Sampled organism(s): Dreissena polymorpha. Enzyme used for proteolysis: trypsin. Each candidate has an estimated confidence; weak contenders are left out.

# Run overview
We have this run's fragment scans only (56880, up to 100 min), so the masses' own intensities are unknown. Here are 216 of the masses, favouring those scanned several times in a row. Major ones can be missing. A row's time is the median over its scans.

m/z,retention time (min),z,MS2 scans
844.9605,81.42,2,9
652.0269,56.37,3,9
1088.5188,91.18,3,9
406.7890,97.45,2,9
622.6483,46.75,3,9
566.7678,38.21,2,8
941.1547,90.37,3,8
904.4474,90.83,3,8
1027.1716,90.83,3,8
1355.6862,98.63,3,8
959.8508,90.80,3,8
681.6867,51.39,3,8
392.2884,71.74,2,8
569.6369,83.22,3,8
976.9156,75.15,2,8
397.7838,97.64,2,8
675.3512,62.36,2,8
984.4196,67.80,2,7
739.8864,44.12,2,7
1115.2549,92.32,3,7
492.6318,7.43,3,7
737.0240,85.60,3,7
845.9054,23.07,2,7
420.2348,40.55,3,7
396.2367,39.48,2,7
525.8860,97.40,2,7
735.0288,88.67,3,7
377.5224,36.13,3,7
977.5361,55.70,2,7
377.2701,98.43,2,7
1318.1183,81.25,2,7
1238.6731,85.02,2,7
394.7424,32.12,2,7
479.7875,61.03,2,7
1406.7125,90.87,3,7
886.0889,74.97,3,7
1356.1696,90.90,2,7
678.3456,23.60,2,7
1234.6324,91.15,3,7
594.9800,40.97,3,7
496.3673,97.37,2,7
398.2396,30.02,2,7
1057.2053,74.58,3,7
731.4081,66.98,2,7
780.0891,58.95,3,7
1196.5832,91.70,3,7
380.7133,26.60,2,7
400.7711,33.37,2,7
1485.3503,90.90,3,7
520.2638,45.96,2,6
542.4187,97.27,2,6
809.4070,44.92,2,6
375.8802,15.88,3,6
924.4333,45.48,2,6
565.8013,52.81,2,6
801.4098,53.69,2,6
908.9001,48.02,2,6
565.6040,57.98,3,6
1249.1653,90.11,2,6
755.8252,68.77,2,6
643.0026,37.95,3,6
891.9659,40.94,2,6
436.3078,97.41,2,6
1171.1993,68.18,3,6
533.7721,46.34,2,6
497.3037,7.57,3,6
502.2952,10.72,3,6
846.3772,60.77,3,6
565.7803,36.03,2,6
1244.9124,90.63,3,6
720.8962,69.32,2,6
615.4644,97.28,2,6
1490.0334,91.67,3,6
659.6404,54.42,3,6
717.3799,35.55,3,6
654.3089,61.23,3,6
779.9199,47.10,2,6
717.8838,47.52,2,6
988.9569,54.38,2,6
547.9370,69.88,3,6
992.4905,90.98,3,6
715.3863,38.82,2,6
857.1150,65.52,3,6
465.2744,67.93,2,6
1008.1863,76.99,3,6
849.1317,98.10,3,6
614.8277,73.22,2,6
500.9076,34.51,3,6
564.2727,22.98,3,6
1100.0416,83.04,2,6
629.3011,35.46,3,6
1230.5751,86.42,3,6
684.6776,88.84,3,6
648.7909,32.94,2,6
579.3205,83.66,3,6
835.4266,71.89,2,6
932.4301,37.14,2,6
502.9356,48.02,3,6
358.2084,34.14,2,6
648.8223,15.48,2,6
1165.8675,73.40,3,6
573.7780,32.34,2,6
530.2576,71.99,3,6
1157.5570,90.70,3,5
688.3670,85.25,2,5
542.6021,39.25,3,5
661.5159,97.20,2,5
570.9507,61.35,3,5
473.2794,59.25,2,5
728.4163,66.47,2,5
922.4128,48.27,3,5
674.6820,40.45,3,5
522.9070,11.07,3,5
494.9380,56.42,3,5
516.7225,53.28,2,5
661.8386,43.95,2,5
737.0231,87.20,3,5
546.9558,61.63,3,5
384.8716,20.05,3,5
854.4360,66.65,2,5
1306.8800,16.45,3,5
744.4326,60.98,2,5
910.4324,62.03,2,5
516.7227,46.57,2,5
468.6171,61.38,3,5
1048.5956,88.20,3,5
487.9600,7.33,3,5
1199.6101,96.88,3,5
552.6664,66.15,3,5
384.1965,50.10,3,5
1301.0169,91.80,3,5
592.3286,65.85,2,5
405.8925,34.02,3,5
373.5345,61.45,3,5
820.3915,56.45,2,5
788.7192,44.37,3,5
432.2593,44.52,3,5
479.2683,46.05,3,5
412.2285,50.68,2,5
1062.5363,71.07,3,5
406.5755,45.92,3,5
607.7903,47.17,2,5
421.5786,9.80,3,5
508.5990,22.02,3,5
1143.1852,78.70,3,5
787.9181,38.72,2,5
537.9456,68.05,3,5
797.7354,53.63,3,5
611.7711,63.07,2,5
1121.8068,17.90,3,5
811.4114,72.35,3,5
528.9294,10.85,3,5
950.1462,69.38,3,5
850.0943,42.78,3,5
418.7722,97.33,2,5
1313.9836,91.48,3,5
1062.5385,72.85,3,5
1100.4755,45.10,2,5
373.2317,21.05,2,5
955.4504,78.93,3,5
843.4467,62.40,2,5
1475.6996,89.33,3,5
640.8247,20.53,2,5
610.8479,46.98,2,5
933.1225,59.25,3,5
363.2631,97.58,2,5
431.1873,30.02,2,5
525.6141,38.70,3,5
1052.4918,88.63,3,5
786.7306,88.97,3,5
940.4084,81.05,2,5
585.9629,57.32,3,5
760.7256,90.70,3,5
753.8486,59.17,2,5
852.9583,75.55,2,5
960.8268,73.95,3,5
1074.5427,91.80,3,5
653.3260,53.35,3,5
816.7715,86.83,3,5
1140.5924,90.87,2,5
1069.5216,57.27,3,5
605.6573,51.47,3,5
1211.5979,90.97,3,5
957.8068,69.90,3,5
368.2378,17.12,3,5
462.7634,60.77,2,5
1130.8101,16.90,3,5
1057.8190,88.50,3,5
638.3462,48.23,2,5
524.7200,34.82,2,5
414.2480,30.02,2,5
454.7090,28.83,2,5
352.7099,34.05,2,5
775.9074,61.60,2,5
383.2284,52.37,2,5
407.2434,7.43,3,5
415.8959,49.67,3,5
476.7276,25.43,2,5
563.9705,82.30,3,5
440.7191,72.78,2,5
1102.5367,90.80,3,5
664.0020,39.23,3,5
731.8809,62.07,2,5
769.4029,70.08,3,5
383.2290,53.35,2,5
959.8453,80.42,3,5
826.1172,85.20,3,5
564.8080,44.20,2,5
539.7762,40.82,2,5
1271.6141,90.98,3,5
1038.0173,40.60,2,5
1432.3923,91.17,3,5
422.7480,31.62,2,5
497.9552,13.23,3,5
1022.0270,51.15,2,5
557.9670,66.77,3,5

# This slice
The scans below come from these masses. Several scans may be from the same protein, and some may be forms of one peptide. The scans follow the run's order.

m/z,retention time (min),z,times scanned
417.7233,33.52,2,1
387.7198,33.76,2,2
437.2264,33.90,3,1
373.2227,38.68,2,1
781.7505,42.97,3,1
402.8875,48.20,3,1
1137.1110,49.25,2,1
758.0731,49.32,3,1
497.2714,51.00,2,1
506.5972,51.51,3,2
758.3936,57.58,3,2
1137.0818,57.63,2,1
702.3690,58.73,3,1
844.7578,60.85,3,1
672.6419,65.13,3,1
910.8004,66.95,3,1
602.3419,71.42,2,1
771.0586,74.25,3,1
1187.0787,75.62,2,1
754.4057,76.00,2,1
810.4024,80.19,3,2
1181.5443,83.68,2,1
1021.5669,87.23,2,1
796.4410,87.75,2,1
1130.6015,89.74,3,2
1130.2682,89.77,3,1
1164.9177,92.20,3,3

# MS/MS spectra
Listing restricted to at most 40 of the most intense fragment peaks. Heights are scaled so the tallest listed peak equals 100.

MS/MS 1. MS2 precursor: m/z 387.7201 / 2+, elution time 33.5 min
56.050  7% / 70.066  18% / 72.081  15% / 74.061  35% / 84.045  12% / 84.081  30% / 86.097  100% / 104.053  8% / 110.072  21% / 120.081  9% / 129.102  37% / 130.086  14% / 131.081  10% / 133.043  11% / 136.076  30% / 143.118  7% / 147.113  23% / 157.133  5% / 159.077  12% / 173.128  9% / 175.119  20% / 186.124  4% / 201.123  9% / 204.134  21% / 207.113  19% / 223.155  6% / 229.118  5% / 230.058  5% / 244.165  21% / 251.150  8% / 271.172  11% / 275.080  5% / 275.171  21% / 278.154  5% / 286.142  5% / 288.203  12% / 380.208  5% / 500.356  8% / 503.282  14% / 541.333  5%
Candidate peptides:
1. TGIDIAGK - very strong
Protein: C-1-tetrahydrofolate synthase, cytoplasmic (DPMN_089028, A0A9D4KVM2)
Ion assignments: a1 74.061 | imm K-NH3 84.081 | imm L/I 86.097 | y1-H2O 129.102 | y1-NH3 130.086 | a2 131.081 | y1 147.113 | b2 159.077 | y2-H2O 186.124 | internal ID-CO 201.123 | y2 204.134 | internal ID 229.118 | a3 244.165 | y3 275.171 | internal GID 286.142 | y5 503.282

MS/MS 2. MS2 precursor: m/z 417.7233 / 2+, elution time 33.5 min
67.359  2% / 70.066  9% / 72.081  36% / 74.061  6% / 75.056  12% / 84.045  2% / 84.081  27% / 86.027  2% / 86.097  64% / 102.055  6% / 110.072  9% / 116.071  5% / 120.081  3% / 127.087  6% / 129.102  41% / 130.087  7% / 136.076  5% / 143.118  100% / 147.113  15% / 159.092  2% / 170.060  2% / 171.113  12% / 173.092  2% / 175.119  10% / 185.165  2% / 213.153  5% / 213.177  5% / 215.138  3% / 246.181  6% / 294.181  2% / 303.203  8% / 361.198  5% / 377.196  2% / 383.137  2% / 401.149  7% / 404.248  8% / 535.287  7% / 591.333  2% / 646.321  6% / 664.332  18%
Candidate peptides:
1. GIEMTGVK - very strong
Protein: Dihydrolipoyl dehydrogenase (DPMN_117738, A0A9D4GJK4)
Ion assignments: imm V 72.081 | imm T 74.061 | imm E-H2O 84.045 | imm K-NH3 84.081 | imm L/I 86.097 | imm E 102.055 | y1-H2O 129.102 | y1-NH3 130.087 | a2 143.118 | y1 147.113 | b2 171.113 | y2 246.181 | y3 303.203 | y4 404.248 | y5 535.287 | y6-H2O 646.321 | y6 664.332

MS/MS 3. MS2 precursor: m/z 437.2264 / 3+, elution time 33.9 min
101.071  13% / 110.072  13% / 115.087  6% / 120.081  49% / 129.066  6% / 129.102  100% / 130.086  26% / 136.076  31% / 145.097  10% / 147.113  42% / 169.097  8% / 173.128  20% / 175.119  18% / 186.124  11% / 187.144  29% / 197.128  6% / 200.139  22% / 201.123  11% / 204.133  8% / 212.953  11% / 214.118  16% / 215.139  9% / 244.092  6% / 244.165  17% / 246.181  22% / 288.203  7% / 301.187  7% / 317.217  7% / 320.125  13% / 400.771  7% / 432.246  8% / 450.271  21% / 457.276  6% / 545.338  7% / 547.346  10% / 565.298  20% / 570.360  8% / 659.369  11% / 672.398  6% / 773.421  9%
Candidate peptides:
1. AKTIDDTDGFVK - very strong
Protein: Dihydrolipoyl dehydrogenase (DPMN_117738, A0A9D4GJK4)
Ion assignments: imm F 120.081 | y1-H2O 129.102 | y1-NH3 130.086 | y1 147.113 | y3 2+ 197.128 | b2 200.139 | y2 246.181 | b3 301.187 | internal DGF 320.125 | y4 450.271 | y5 565.298

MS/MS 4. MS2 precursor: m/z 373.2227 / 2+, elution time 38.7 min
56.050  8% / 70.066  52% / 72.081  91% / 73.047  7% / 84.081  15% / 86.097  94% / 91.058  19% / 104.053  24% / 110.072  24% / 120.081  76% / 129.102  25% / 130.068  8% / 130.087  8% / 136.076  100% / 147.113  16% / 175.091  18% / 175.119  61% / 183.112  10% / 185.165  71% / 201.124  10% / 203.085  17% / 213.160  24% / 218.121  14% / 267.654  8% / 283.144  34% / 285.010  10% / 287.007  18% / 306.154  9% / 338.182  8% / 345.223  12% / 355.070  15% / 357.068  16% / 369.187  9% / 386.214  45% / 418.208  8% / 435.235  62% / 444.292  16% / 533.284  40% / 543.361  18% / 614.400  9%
Candidate peptides:
1. MAVVIGR - very strong
Protein: C-1-tetrahydrofolate synthase, cytoplasmic (DPMN_089028, A0A9D4KVM2)
Ion assignments: imm V 72.081 | imm L/I 86.097 | imm M 104.053 | a2 175.091 | y1 175.119 | b2 203.085 | y3 345.223 | y4 444.292 | y5 543.361 | y6 614.400

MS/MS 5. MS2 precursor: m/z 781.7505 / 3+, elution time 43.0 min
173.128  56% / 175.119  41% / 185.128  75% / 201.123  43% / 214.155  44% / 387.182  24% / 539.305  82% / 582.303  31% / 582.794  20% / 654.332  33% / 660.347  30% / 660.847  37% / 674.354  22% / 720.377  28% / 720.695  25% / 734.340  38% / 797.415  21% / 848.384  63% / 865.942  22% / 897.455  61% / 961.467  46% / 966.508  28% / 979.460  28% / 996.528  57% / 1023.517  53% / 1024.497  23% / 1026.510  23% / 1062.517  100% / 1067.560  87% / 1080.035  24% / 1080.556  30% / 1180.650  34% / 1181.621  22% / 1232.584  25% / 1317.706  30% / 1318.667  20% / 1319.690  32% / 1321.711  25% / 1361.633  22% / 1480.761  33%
Candidate peptides:
1. ALLNNSHLYHLAVDKDLHNR - very strong
Protein: Dihydrolipoyl dehydrogenase (DPMN_117738, A0A9D4GJK4)
Ion assignments: y1 175.119 | b2 185.128 | y4 539.305 | b10 2+ 582.303 | y5 654.332 | b12 2+ 674.354 | y18 3+ 720.377 | y7 897.455 | y16 2+ 966.508 | y8 996.528 | y17 2+ 1023.517 | y9 1067.560 | y10 1180.650 | y11 1317.706 | y12 1480.761

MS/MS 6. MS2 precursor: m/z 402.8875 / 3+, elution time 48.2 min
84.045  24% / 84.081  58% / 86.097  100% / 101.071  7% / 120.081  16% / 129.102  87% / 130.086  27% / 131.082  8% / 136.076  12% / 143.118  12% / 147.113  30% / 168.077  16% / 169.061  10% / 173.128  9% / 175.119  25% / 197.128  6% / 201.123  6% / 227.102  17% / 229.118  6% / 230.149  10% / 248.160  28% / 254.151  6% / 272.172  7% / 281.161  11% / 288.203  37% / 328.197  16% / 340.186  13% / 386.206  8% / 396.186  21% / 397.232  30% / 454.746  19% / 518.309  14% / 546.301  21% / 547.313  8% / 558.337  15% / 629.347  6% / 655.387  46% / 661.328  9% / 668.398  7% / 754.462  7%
Candidate peptides:
1. QGLDFRLETK - strong
Protein: Dihydrolipoyl dehydrogenase (DPMN_117738, A0A9D4GJK4)
Ion assignments: imm E-H2O 84.045 | imm K-NH3 84.081 | imm L/I 86.097 | a1 101.071 | imm F 120.081 | y1-H2O 129.102 | y1-NH3 130.086 | y1 147.113 | b2-H2O 168.077 | b2-NH3 169.061 | y2-H2O 230.149 | y2 248.160 | b3-H2O 281.161 | b4-H2O 396.186 | y6 2+ 397.232 | y7 2+ 454.746 | internal FRLE 546.301

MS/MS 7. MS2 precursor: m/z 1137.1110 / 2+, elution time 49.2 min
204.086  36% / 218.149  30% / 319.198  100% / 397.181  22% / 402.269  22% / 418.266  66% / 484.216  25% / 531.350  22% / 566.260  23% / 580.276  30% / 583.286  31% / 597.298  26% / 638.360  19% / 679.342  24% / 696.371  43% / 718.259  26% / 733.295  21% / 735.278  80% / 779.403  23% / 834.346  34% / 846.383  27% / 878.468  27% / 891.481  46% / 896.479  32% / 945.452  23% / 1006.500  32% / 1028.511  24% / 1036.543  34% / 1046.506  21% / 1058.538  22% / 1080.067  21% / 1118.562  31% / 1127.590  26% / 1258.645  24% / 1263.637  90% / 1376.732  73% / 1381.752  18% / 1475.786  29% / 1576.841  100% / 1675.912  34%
Candidate peptides:
1. ISGPNQVTVIKEDGSSEIVTAK with an M+1 precursor - very strong
Protein: Dihydrolipoyl dehydrogenase (DPMN_117738, A0A9D4GJK4)
Ion assignments: y2 218.149 | y3 319.198 | internal GPNQ 397.181 | y4 418.266 | y5 531.350 | b6-NH3 580.276 | b6 597.298 | b7-NH3 679.342 | b7 696.371 | b8-H2O 779.403 | b9-H2O 878.468 | y9 891.481 | b9 896.479 | y10 1006.500 | y20 2+ 1036.543 | y21 2+ 1080.067 | p-H2O 2+ 1127.590 | y12 1263.637 | y13 1376.732 | b13 1381.752 | y14 1475.786 | y15 1576.841 | y16 1675.912

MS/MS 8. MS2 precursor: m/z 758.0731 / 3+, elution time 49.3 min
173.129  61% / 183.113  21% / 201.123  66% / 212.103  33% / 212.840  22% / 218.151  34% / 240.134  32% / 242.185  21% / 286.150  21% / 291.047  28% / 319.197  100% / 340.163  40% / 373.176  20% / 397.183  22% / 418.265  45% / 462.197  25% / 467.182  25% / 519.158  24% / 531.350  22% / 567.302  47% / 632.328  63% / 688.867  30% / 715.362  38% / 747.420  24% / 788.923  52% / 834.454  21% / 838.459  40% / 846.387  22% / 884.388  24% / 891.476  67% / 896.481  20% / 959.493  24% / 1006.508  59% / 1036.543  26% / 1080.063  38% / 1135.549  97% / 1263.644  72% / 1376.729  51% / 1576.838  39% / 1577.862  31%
Candidate peptides:
1. ISGPNQVTVIKEDGSSEIVTAK - very strong
Protein: Dihydrolipoyl dehydrogenase (DPMN_117738, A0A9D4GJK4)
Ion assignments: a2 173.129 | b2-H2O 183.113 | b2 201.123 | internal PN 212.103 | y2 218.151 | b3-H2O 240.134 | internal IK 242.185 | y3 319.197 | internal PNQ 340.163 | internal GPNQ 397.183 | y4 418.265 | y5 531.350 | y12 2+ 632.328 | y13 2+ 688.867 | y7 747.420 | y15 2+ 788.923 | y8 834.454 | y16 2+ 838.459 | y9 891.476 | b9 896.481 | y10 1006.508 | y20 2+ 1036.543 | y21 2+ 1080.063 | y11 1135.549 | y12 1263.644 | y13 1376.729 | y15 1576.838

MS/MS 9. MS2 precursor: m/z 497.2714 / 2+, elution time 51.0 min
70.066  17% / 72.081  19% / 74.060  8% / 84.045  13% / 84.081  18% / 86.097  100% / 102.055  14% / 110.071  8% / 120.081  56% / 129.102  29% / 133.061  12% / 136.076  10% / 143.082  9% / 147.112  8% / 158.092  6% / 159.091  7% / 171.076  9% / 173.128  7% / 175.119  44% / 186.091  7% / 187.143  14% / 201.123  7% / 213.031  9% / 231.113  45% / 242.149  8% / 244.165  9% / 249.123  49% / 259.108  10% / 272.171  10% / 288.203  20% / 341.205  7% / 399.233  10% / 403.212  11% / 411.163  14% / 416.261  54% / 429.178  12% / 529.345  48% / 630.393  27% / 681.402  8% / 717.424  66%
Candidate peptides:
1. EFSTIQLR - very strong
Protein: C-1-tetrahydrofolate synthase, cytoplasmic (DPMN_089028, A0A9D4KVM2)
Ion assignments: imm T 74.060 | imm E-H2O 84.045 | imm L/I 86.097 | a1 102.055 | imm F 120.081 | y1-NH3 158.092 | y1 175.119 | internal IQ 242.149 | a2 249.123 | b2-H2O 259.108 | y2 288.203 | y3-NH3 399.233 | y3 416.261 | y4 529.345 | y5 630.393 | y6 717.424

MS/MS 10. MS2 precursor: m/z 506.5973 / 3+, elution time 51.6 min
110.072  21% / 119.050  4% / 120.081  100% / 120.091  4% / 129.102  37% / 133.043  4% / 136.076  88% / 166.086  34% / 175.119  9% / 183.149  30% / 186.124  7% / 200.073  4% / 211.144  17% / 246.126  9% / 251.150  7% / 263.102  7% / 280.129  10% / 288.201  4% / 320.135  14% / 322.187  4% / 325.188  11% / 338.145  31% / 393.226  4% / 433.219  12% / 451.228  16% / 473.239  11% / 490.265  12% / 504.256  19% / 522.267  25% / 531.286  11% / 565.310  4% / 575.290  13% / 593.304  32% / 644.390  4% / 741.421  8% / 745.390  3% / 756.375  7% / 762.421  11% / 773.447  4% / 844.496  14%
Candidate peptides:
1. EAHLAAYSGKPINF - very strong
Protein: Dihydrolipoyl dehydrogenase (DPMN_117738, A0A9D4GJK4)
Ion assignments: imm H 110.072 | imm F 120.081 | imm Y 136.076 | y1 166.086 | internal PI-CO 183.149 | internal GK 186.124 | internal PI 211.144 | internal HL 251.150 | y2-NH3 263.102 | y2 280.129 | b3-H2O 320.135 | internal AHL 322.187 | internal PIN 325.188 | b3 338.145 | internal AHLA 393.226 | b4-H2O 433.219 | b4 451.228 | y4-NH3 473.239 | y4 490.265 | b5-H2O 504.256 | b5 522.267 | a6 565.310 | b6-H2O 575.290 | b6 593.304 | y7-NH3 745.390 | b7 756.375 | y7 762.421

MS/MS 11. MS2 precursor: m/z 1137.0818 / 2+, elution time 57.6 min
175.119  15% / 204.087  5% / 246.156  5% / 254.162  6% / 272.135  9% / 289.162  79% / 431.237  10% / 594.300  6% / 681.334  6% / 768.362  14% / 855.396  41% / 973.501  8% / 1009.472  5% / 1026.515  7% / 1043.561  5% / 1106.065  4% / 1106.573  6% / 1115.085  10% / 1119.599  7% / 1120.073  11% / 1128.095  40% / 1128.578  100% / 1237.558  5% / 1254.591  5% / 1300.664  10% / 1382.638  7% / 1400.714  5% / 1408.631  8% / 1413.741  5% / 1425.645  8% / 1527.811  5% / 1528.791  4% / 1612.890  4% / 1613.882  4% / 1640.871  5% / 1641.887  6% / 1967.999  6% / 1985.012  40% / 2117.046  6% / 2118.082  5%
Candidate peptides:
1. RPYTQNLGLQELNIQTDNR - very strong
Protein: Dihydrolipoyl dehydrogenase (DPMN_117738, A0A9D4GJK4)
Ion assignments: y1 175.119 | b2 254.162 | y2-NH3 272.135 | y2 289.162 | y8 973.501 | b9 1043.561 | p-H2O 2+ 1128.095 | p-NH3 2+ 1128.578 | b11 1300.664 | y12 1400.714 | b12 1413.741 | b13 1527.811 | b14 1640.871 | b14 M+1 1641.887 | b17-NH3 1967.999 | b17 1985.012 | y18 2117.046

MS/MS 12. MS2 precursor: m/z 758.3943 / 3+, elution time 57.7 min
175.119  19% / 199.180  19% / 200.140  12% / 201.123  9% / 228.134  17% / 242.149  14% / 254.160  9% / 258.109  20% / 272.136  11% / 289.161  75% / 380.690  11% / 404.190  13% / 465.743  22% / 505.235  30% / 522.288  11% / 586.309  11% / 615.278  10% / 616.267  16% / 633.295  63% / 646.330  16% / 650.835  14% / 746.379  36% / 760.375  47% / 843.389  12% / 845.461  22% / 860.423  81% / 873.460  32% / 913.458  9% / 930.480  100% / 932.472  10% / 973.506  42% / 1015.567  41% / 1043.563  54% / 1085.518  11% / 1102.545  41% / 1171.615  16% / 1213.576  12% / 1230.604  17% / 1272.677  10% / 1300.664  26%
The same neutral mass as scan 11, in a different charge state and at about the same time. The peaks in common include scan 11's b2, b9, b11, y1, y2 and y8.
Candidate peptides:
1. RPYTQNLGLQELNIQTDNR - very strong
Protein: Dihydrolipoyl dehydrogenase (DPMN_117738, A0A9D4GJK4)
Ion assignments: y1 175.119 | internal NL-CO 200.140 | internal NL 228.134 | internal LQ 242.149 | b2 254.160 | internal QE 258.109 | y2-NH3 272.136 | y2 289.161 | b6 2+ 380.690 | y3 404.190 | b8 2+ 465.743 | y4 505.235 | b9 2+ 522.288 | b10 2+ 586.309 | y5-H2O 615.278 | y5-NH3 616.267 | y5 633.295 | b5 646.330 | b11 2+ 650.835 | y6 746.379 | b6 760.375 | y7-NH3 843.389 | a7 845.461 | y7 860.423 | b7 873.460 | b8-NH3 913.458 | b8 930.480 | y8 973.506 | a9 1015.567 | b9 1043.563 | y9-NH3 1085.518 | y9 1102.545 | b10 1171.615 | y10-NH3 1213.576 | y10 1230.604 | a11 1272.677 | b11 1300.664

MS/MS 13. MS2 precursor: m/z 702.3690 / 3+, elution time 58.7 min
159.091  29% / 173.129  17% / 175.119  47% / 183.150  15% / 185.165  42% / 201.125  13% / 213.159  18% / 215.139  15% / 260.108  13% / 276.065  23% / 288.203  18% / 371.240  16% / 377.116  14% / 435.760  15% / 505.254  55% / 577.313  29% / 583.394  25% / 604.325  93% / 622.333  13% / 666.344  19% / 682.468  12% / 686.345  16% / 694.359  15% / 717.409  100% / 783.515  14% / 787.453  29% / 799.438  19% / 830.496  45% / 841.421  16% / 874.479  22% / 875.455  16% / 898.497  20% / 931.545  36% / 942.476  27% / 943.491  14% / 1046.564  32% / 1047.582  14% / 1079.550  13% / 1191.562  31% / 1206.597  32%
Candidate peptides:
1. NGKKEELVC[Carbamidomethyl]DTLLVC[Carbamidomethyl]IGR with an M+1 precursor - very strong
Protein: Dihydrolipoyl dehydrogenase (DPMN_117738, A0A9D4GJK4)
Ion assignments: y1 175.119 | internal LV-CO 185.165 | internal LV 213.159 | internal TL 215.139 | internal VC[Carbamidomethyl] 260.108 | internal C[Carbamidomethyl]D 276.065 | internal C[Carbamidomethyl]DT 377.116 | y4 505.254 | y5 604.325 | b6 686.345 | b12 2+ 694.359 | y6 717.409 | b7 799.438 | y7 830.496 | b8 898.497 | y8 931.545 | y9 1046.564 | y10 1206.597

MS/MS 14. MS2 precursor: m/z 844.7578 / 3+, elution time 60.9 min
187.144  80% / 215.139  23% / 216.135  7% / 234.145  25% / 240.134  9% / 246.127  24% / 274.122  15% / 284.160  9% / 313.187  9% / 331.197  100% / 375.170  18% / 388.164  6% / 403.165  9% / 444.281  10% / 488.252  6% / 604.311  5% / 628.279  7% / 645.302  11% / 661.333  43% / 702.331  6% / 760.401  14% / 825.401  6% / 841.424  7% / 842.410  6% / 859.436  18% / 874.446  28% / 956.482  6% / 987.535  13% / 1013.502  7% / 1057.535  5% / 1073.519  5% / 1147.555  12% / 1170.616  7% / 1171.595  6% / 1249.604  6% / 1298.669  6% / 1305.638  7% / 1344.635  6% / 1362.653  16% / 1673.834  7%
Candidate peptides:
1. TIC[Carbamidomethyl]IEKNPTLGGTC[Carbamidomethyl]LNVGC[Carbamidomethyl]IPSK - very strong
Protein: Dihydrolipoyl dehydrogenase (DPMN_117738, A0A9D4GJK4)
Ion assignments: a2 187.144 | b2 215.139 | y2-H2O 216.135 | y2 234.145 | internal IC[Carbamidomethyl]-CO 246.127 | internal IC[Carbamidomethyl] 274.122 | y3-H2O 313.187 | y3 331.197 | b3 375.170 | internal C[Carbamidomethyl]LN 388.164 | internal C[Carbamidomethyl]IE 403.165 | y4 444.281 | b4 488.252 | y5 604.311 | y6 661.333 | y7 760.401 | b7-H2O 841.424 | b7-NH3 842.410 | b7 859.436 | y8 874.446 | b8 956.482 | y9 987.535 | b9 1057.535 | y10 1147.555 | b10 1170.616 | y12 1305.638 | y13-H2O 1344.635 | y13 1362.653 | y16 1673.834

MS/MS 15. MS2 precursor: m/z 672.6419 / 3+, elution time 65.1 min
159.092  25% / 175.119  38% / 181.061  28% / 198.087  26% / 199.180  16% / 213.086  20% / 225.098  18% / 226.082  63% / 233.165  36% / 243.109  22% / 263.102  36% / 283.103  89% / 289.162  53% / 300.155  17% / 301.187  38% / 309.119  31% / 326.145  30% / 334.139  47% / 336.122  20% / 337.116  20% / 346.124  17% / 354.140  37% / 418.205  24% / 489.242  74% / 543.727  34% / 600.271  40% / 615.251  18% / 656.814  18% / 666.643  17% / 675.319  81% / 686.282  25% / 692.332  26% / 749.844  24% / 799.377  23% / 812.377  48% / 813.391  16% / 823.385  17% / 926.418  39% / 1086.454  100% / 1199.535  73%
Candidate peptides:
1. QNGAFDAIIC[Carbamidomethyl]NHWAEGGR - very strong
Protein: C-1-tetrahydrofolate synthase, cytoplasmic (DPMN_089028, A0A9D4KVM2)
Ion assignments: imm W 159.092 | y1 175.119 | b2-H2O 225.098 | b2-NH3 226.082 | b2 243.109 | internal FD 263.102 | b3-NH3 283.103 | y3 289.162 | internal DAI 300.155 | internal AFD 334.139 | b4-NH3 354.140 | y4 418.205 | y5 489.242 | y9 2+ 543.727 | y10 2+ 600.271 | b6-H2O 615.251 | y11 2+ 656.814 | p-H2O 3+ 666.643 | y6 675.319 | b7-H2O 686.282 | y12 2+ 692.332 | y13 2+ 749.844 | b8-H2O 799.377 | y7 812.377 | y14 2+ 823.385 | y8 926.418 | y9 1086.454 | y10 1199.535

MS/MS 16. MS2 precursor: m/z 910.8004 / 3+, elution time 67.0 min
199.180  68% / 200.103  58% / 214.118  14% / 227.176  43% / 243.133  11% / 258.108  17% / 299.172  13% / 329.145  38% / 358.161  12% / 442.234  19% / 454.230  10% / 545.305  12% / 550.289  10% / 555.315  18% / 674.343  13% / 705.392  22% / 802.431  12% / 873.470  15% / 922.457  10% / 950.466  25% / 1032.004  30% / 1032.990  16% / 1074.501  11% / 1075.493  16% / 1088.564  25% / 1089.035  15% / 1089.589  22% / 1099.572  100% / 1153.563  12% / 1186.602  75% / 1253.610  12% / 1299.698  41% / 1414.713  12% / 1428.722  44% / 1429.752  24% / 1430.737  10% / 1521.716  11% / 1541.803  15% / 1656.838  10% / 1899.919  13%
Candidate peptides: no peptide assigned

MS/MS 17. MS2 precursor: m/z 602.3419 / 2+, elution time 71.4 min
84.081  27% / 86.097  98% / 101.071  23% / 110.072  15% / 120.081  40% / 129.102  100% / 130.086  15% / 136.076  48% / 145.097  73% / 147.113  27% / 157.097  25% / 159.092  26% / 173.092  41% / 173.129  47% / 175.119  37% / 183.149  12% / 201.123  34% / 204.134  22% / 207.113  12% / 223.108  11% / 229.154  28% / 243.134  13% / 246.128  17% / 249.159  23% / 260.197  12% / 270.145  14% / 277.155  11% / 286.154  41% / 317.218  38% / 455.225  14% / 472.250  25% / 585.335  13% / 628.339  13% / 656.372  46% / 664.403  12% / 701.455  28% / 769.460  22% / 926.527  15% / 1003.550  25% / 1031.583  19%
Candidate peptides:
1. TASGWSLQLLK - strong
Protein: C-1-tetrahydrofolate synthase, cytoplasmic (DPMN_089028, A0A9D4KVM2)
Ion assignments: imm K-NH3 84.081 | imm L/I 86.097 | imm Q 101.071 | y1-H2O 129.102 | y1-NH3 130.086 | a2 145.097 | y1 147.113 | imm W 159.092 | b2 173.092 | y2 260.197 | y6 701.455 | y9 1031.583

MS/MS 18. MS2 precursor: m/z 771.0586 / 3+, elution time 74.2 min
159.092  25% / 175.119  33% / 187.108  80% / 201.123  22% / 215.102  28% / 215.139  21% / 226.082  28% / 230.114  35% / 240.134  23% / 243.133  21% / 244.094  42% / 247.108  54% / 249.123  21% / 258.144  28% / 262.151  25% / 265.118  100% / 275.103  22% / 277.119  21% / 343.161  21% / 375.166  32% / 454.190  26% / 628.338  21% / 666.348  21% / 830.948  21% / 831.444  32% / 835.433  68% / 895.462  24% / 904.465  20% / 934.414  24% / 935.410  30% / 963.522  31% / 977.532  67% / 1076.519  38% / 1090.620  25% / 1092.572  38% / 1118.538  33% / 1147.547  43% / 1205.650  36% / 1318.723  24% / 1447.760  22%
Candidate peptides:
1. EYTQENVELLEKGFENLQK - strong
Protein: C-1-tetrahydrofolate synthase, cytoplasmic (DPMN_089028, A0A9D4KVM2)
Ion assignments: y2-NH3 258.144 | a2 265.118 | b2-H2O 275.103 | internal ENV 343.161 | y14 2+ 830.948 | y14 2+ M+1 831.444 | y7 835.433 | y15 2+ 895.462 | y8 963.522 | y9 1092.572 | y10 1205.650 | y11 1318.723 | y12 1447.760

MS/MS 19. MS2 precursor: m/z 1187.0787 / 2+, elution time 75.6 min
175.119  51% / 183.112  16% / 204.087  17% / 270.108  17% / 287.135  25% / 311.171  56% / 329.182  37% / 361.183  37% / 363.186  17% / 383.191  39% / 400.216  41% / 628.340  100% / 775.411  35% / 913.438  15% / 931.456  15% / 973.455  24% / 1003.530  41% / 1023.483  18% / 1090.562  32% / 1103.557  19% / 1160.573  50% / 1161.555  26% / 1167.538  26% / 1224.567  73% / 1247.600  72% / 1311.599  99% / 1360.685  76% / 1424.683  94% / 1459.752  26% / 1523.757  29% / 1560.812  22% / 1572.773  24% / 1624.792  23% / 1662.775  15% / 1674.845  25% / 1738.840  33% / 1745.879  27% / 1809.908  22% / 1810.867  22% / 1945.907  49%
Candidate peptides:
1. VTQVPWNDDDLSPETSLISEK - strong
Protein: methylenetetrahydrofolate reductase (NADPH) (DPMN_130611, A0A9D4H824)
Ion assignments: b2-H2O 183.112 | b3-H2O 311.171 | b3 329.182 | y3 363.186 | y17 2+ 973.455 | y9 1003.530 | y10 1090.562 | y15 1662.775 | y17 1945.907

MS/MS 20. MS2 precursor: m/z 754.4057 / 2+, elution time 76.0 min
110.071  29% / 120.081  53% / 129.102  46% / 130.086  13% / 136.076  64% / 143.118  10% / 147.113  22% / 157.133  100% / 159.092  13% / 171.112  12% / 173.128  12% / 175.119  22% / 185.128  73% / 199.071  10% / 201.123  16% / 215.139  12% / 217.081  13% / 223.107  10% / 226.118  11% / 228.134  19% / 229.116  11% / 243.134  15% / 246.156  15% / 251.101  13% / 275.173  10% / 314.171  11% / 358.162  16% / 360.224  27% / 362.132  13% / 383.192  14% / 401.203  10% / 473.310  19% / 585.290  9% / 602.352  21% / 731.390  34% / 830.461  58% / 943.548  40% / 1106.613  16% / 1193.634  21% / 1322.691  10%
Candidate peptides:
1. ALESYIVEELNVK with an M+1 precursor - very strong
Protein: Isoleucine--tRNA ligase, cytoplasmic (DPMN_005150, A0A9D4MP44)
Ion assignments: y1-H2O 129.102 | y1-NH3 130.086 | imm Y 136.076 | y1 147.113 | a2 157.133 | b2 185.128 | internal ES-H2O 199.071 | internal VE-CO 201.123 | internal LE-CO 215.139 | internal ES 217.081 | internal SY-CO 223.107 | internal LN 228.134 | internal VE 229.116 | internal LE 243.134 | internal SY 251.101 | b3 314.171 | internal VEE 358.162 | y3 360.224 | b4-H2O 383.192 | b4 401.203 | y4 473.310 | y5 602.352 | y6 731.390 | y7 830.461 | y8 943.548 | y9 1106.613 | y10 1193.634 | y11 1322.691

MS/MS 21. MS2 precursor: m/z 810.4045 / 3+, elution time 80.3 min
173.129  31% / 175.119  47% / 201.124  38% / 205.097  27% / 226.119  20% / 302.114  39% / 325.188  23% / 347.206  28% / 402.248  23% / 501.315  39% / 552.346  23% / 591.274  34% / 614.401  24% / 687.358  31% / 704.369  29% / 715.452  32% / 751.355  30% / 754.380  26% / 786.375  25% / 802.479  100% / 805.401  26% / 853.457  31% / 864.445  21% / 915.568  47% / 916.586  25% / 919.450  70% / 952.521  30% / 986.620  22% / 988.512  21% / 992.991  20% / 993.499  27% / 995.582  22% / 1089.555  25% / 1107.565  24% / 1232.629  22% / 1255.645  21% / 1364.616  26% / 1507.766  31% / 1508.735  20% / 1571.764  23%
Candidate peptides: none found

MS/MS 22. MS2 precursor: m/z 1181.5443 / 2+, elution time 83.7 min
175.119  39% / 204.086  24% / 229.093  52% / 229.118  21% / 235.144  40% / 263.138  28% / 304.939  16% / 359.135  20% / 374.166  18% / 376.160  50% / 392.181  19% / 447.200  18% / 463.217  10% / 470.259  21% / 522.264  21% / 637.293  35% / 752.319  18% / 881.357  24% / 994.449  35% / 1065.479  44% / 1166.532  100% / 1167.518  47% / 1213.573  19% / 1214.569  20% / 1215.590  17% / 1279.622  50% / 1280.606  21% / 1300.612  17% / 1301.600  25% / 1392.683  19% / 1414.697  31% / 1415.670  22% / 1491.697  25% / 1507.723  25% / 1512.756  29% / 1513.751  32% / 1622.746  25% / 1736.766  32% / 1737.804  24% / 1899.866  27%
Candidate peptides:
1. YVEAYNDDLITALEDDEFAR - very strong
Protein: Plexin A (DPMN_129893, A0A9D4K0Y7)
Ion assignments: y1 175.119 | internal VE 229.118 | a2 235.144 | b2 263.138 | b3-H2O 374.166 | b3 392.181 | b4 463.217 | y4 522.264 | y5 637.293 | y6 752.319 | y7 881.357 | y8 994.449 | y9 1065.479 | y10 1166.532 | y11 1279.622 | y12 1392.683 | y13 1507.723 | y14 1622.746 | y16 1899.866

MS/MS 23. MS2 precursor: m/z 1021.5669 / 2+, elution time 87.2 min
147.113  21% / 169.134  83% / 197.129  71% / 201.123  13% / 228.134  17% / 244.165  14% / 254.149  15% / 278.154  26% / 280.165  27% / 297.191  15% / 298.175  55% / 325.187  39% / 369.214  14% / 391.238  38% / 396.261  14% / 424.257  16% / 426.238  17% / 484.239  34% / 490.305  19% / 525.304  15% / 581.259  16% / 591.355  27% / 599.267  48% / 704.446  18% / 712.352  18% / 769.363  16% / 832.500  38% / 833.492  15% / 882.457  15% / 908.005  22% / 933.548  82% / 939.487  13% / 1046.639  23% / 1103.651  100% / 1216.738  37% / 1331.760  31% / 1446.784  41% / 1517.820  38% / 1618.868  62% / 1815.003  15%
Candidate peptides:
1. AGVPVTADDLGITGALTVLMK - very strong
Protein: C-1-tetrahydrofolate synthase, cytoplasmic (DPMN_089028, A0A9D4KVM2)
Ion assignments: y1 147.113 | internal VP-CO 169.134 | internal VP 197.129 | internal VT 201.123 | b3 228.134 | internal GVP 254.149 | y2 278.154 | internal PVT-H2O 280.165 | a4 297.191 | internal PVT 298.175 | b4 325.187 | internal PVTA 369.214 | y3 391.238 | a5 396.261 | b5 424.257 | internal PVTAD 484.239 | y4 490.305 | b6 525.304 | y5 591.355 | internal PVTADD 599.267 | y6 704.446 | y8 832.500 | y18 2+ 908.005 | y9 933.548 | b10 939.487 | y10 1046.639 | y11 1103.651 | y12 1216.738 | y13 1331.760 | y14 1446.784 | y15 1517.820 | y16 1618.868 | y18 1815.003

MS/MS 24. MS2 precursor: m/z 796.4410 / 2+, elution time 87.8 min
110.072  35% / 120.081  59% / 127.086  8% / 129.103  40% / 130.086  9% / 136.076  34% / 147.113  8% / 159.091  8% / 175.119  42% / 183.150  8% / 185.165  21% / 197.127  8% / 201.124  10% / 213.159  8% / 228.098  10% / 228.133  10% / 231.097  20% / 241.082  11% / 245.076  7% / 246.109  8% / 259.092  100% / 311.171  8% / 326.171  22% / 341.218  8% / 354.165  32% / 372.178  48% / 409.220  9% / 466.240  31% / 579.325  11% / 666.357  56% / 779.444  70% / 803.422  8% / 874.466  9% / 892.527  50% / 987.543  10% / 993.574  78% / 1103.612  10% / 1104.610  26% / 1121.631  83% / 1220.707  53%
Candidate peptides:
1. EEIVQTLLSLGFSR - very strong
Protein: peptidyl-tRNA hydrolase (DPMN_021126, A0A9D4SBK1)
Ion assignments: imm F 120.081 | y1 175.119 | internal IV-CO 185.165 | internal LS 201.124 | internal IV 213.159 | internal VQ 228.133 | a2 231.097 | b2-H2O 241.082 | b2 259.092 | internal IVQ 341.218 | b3-H2O 354.165 | b3 372.178 | y3 409.220 | y4 466.240 | y5 579.325 | y6 666.357 | y7 779.444 | y8 892.527 | y9 993.574 | y10-H2O 1103.612 | y10-NH3 1104.610 | y10 1121.631 | y11 1220.707

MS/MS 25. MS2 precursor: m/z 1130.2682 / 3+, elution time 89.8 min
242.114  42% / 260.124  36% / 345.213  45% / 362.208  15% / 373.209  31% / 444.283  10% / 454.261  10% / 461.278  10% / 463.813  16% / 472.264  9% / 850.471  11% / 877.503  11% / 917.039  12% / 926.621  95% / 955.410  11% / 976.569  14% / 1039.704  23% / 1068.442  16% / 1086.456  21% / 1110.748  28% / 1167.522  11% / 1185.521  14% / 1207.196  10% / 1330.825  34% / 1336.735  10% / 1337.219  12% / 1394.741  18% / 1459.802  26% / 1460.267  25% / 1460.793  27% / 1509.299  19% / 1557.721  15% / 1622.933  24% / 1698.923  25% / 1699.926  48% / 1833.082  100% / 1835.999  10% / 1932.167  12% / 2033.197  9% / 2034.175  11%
Candidate peptides:
1. NILIATGSEVTPFPGIDIDEETVVTSTGALSLK with an M+1 precursor - weak
Protein: Dihydrolipoyl dehydrogenase (DPMN_117738, A0A9D4GJK4), if the peptide is right
Ion assignments: y7 2+ 345.213 | y9 877.503 | y10 976.569

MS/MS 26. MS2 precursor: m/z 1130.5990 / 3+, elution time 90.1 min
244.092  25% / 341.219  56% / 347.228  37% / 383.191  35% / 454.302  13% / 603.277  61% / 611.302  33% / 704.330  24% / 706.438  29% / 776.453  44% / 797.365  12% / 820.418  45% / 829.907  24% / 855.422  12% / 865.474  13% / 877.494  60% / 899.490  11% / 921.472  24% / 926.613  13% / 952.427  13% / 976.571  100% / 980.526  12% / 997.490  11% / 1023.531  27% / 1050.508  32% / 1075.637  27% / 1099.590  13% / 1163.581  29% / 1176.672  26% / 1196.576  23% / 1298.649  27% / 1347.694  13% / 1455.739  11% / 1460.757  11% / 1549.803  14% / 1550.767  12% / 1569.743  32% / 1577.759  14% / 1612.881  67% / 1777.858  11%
Candidate peptides:
1. NILIATGSEVTPFPGIDIDEETVVTSTGALSLK with an M+2 precursor - strong
Protein: Dihydrolipoyl dehydrogenase (DPMN_117738, A0A9D4GJK4)
Ion assignments: b3 341.219 | y3 347.228 | internal PGID 383.191 | b4 454.302 | internal PGIDID 611.302 | y8 776.453 | y9 877.494 | b9 899.490 | y10 976.571 | b10-H2O 980.526 | y11 1075.637 | b11 1099.590 | y12 1176.672 | y15 1549.803

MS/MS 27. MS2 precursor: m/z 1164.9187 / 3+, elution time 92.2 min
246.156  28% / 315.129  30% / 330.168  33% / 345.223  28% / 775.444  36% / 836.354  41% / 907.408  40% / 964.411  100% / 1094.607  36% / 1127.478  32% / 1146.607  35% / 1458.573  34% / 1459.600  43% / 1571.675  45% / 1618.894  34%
Candidate peptides:
1. ILGVHFIGSVAGELINEAVLAMEYGASC[Carbamidomethyl]EDVAR with an M+2 precursor - strong
2. ILGVHFIGSVAGELIN[Deamidated]EAVLAMEYGASC[Carbamidomethyl]EDVAR with an M+1 precursor - very weak
Protein: Dihydrolipoyl dehydrogenase (DPMN_117738, A0A9D4GJK4)
Ion assignments, assuming the first: y2 246.156 | internal NEA 315.129 | y3 345.223 | y7 836.354 | y9 964.411 | y10 1127.478 | y13 1458.573 | y14 1571.675

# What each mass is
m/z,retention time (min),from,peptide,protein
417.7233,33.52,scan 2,GIEMTGVK,Dihydrolipoyl dehydrogenase (A0A9D4GJK4)
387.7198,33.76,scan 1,TGIDIAGK,"C-1-tetrahydrofolate synthase, cytoplasmic (A0A9D4KVM2)"
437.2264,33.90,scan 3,AKTIDDTDGFVK,Dihydrolipoyl dehydrogenase (A0A9D4GJK4)
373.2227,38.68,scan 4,MAVVIGR,"C-1-tetrahydrofolate synthase, cytoplasmic (A0A9D4KVM2)"
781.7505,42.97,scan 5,ALLNNSHLYHLAVDKDLHNR,Dihydrolipoyl dehydrogenase (A0A9D4GJK4)
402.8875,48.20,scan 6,QGLDFRLETK,Dihydrolipoyl dehydrogenase (A0A9D4GJK4)
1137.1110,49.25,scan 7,ISGPNQVTVIKEDGSSEIVTAK with an M+1 precursor,Dihydrolipoyl dehydrogenase (A0A9D4GJK4)
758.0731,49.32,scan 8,ISGPNQVTVIKEDGSSEIVTAK,Dihydrolipoyl dehydrogenase (A0A9D4GJK4)
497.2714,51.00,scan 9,EFSTIQLR,"C-1-tetrahydrofolate synthase, cytoplasmic (A0A9D4KVM2)"
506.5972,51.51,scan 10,EAHLAAYSGKPINF,Dihydrolipoyl dehydrogenase (A0A9D4GJK4)
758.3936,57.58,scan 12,RPYTQNLGLQELNIQTDNR,Dihydrolipoyl dehydrogenase (A0A9D4GJK4)
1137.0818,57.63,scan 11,RPYTQNLGLQELNIQTDNR,Dihydrolipoyl dehydrogenase (A0A9D4GJK4)
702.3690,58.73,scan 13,NGKKEELVC[Carbamidomethyl]DTLLVC[Carbamidomethyl]IGR with an M+1 precursor,Dihydrolipoyl dehydrogenase (A0A9D4GJK4)
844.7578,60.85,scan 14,TIC[Carbamidomethyl]IEKNPTLGGTC[Carbamidomethyl]LNVGC[Carbamidomethyl]IPSK,Dihydrolipoyl dehydrogenase (A0A9D4GJK4)
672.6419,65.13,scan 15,QNGAFDAIIC[Carbamidomethyl]NHWAEGGR,"C-1-tetrahydrofolate synthase, cytoplasmic (A0A9D4KVM2)"
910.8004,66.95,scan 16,unlabelled,-
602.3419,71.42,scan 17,TASGWSLQLLK,"C-1-tetrahydrofolate synthase, cytoplasmic (A0A9D4KVM2)"
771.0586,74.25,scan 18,EYTQENVELLEKGFENLQK,"C-1-tetrahydrofolate synthase, cytoplasmic (A0A9D4KVM2)"
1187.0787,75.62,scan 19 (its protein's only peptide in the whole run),VTQVPWNDDDLSPETSLISEK,methylenetetrahydrofolate reductase (NADPH) (A0A9D4H824) (rests on one peptide)
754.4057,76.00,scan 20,ALESYIVEELNVK with an M+1 precursor,"Isoleucine--tRNA ligase, cytoplasmic (A0A9D4MP44)"
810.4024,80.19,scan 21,unlabelled,-
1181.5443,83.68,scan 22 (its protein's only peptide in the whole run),YVEAYNDDLITALEDDEFAR,Plexin A (A0A9D4K0Y7) (rests on one peptide)
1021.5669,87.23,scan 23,AGVPVTADDLGITGALTVLMK,"C-1-tetrahydrofolate synthase, cytoplasmic (A0A9D4KVM2)"
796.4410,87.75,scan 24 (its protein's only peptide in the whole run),EEIVQTLLSLGFSR,peptidyl-tRNA hydrolase (A0A9D4SBK1) (rests on one peptide)
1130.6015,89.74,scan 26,NILIATGSEVTPFPGIDIDEETVVTSTGALSLK with an M+2 precursor,Dihydrolipoyl dehydrogenase (A0A9D4GJK4)
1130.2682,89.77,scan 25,NILIATGSEVTPFPGIDIDEETVVTSTGALSLK with an M+1 precursor (only a guess),"Dihydrolipoyl dehydrogenase (A0A9D4GJK4), if the peptide is right"
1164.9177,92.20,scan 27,ILGVHFIGSVAGELINEAVLAMEYGASC[Carbamidomethyl]EDVAR with an M+2 precursor,Dihydrolipoyl dehydrogenase (A0A9D4GJK4)

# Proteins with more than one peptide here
- Scans 1, 4, 9, 15, 17, 18 and 23: 7 peptides of C-1-tetrahydrofolate synthase, cytoplasmic (DPMN_089028, A0A9D4KVM2). These scans cover residues 79-93, 220-230, 409-416, 517-537, 643-661 and 697-714 of its 856 residues.
- Scans 2, 3, 5, 6, 7, 8, 10, 11, 12, 13, 14, 26 and 27: 11 peptides of Dihydrolipoyl dehydrogenase (DPMN_117738, A0A9D4GJK4). These scans cover residues 65-115, 154-208, 266-275, 295-331, 426-437, 447-479 and 493-506 of its 506 residues. Scan 25 may belong here too.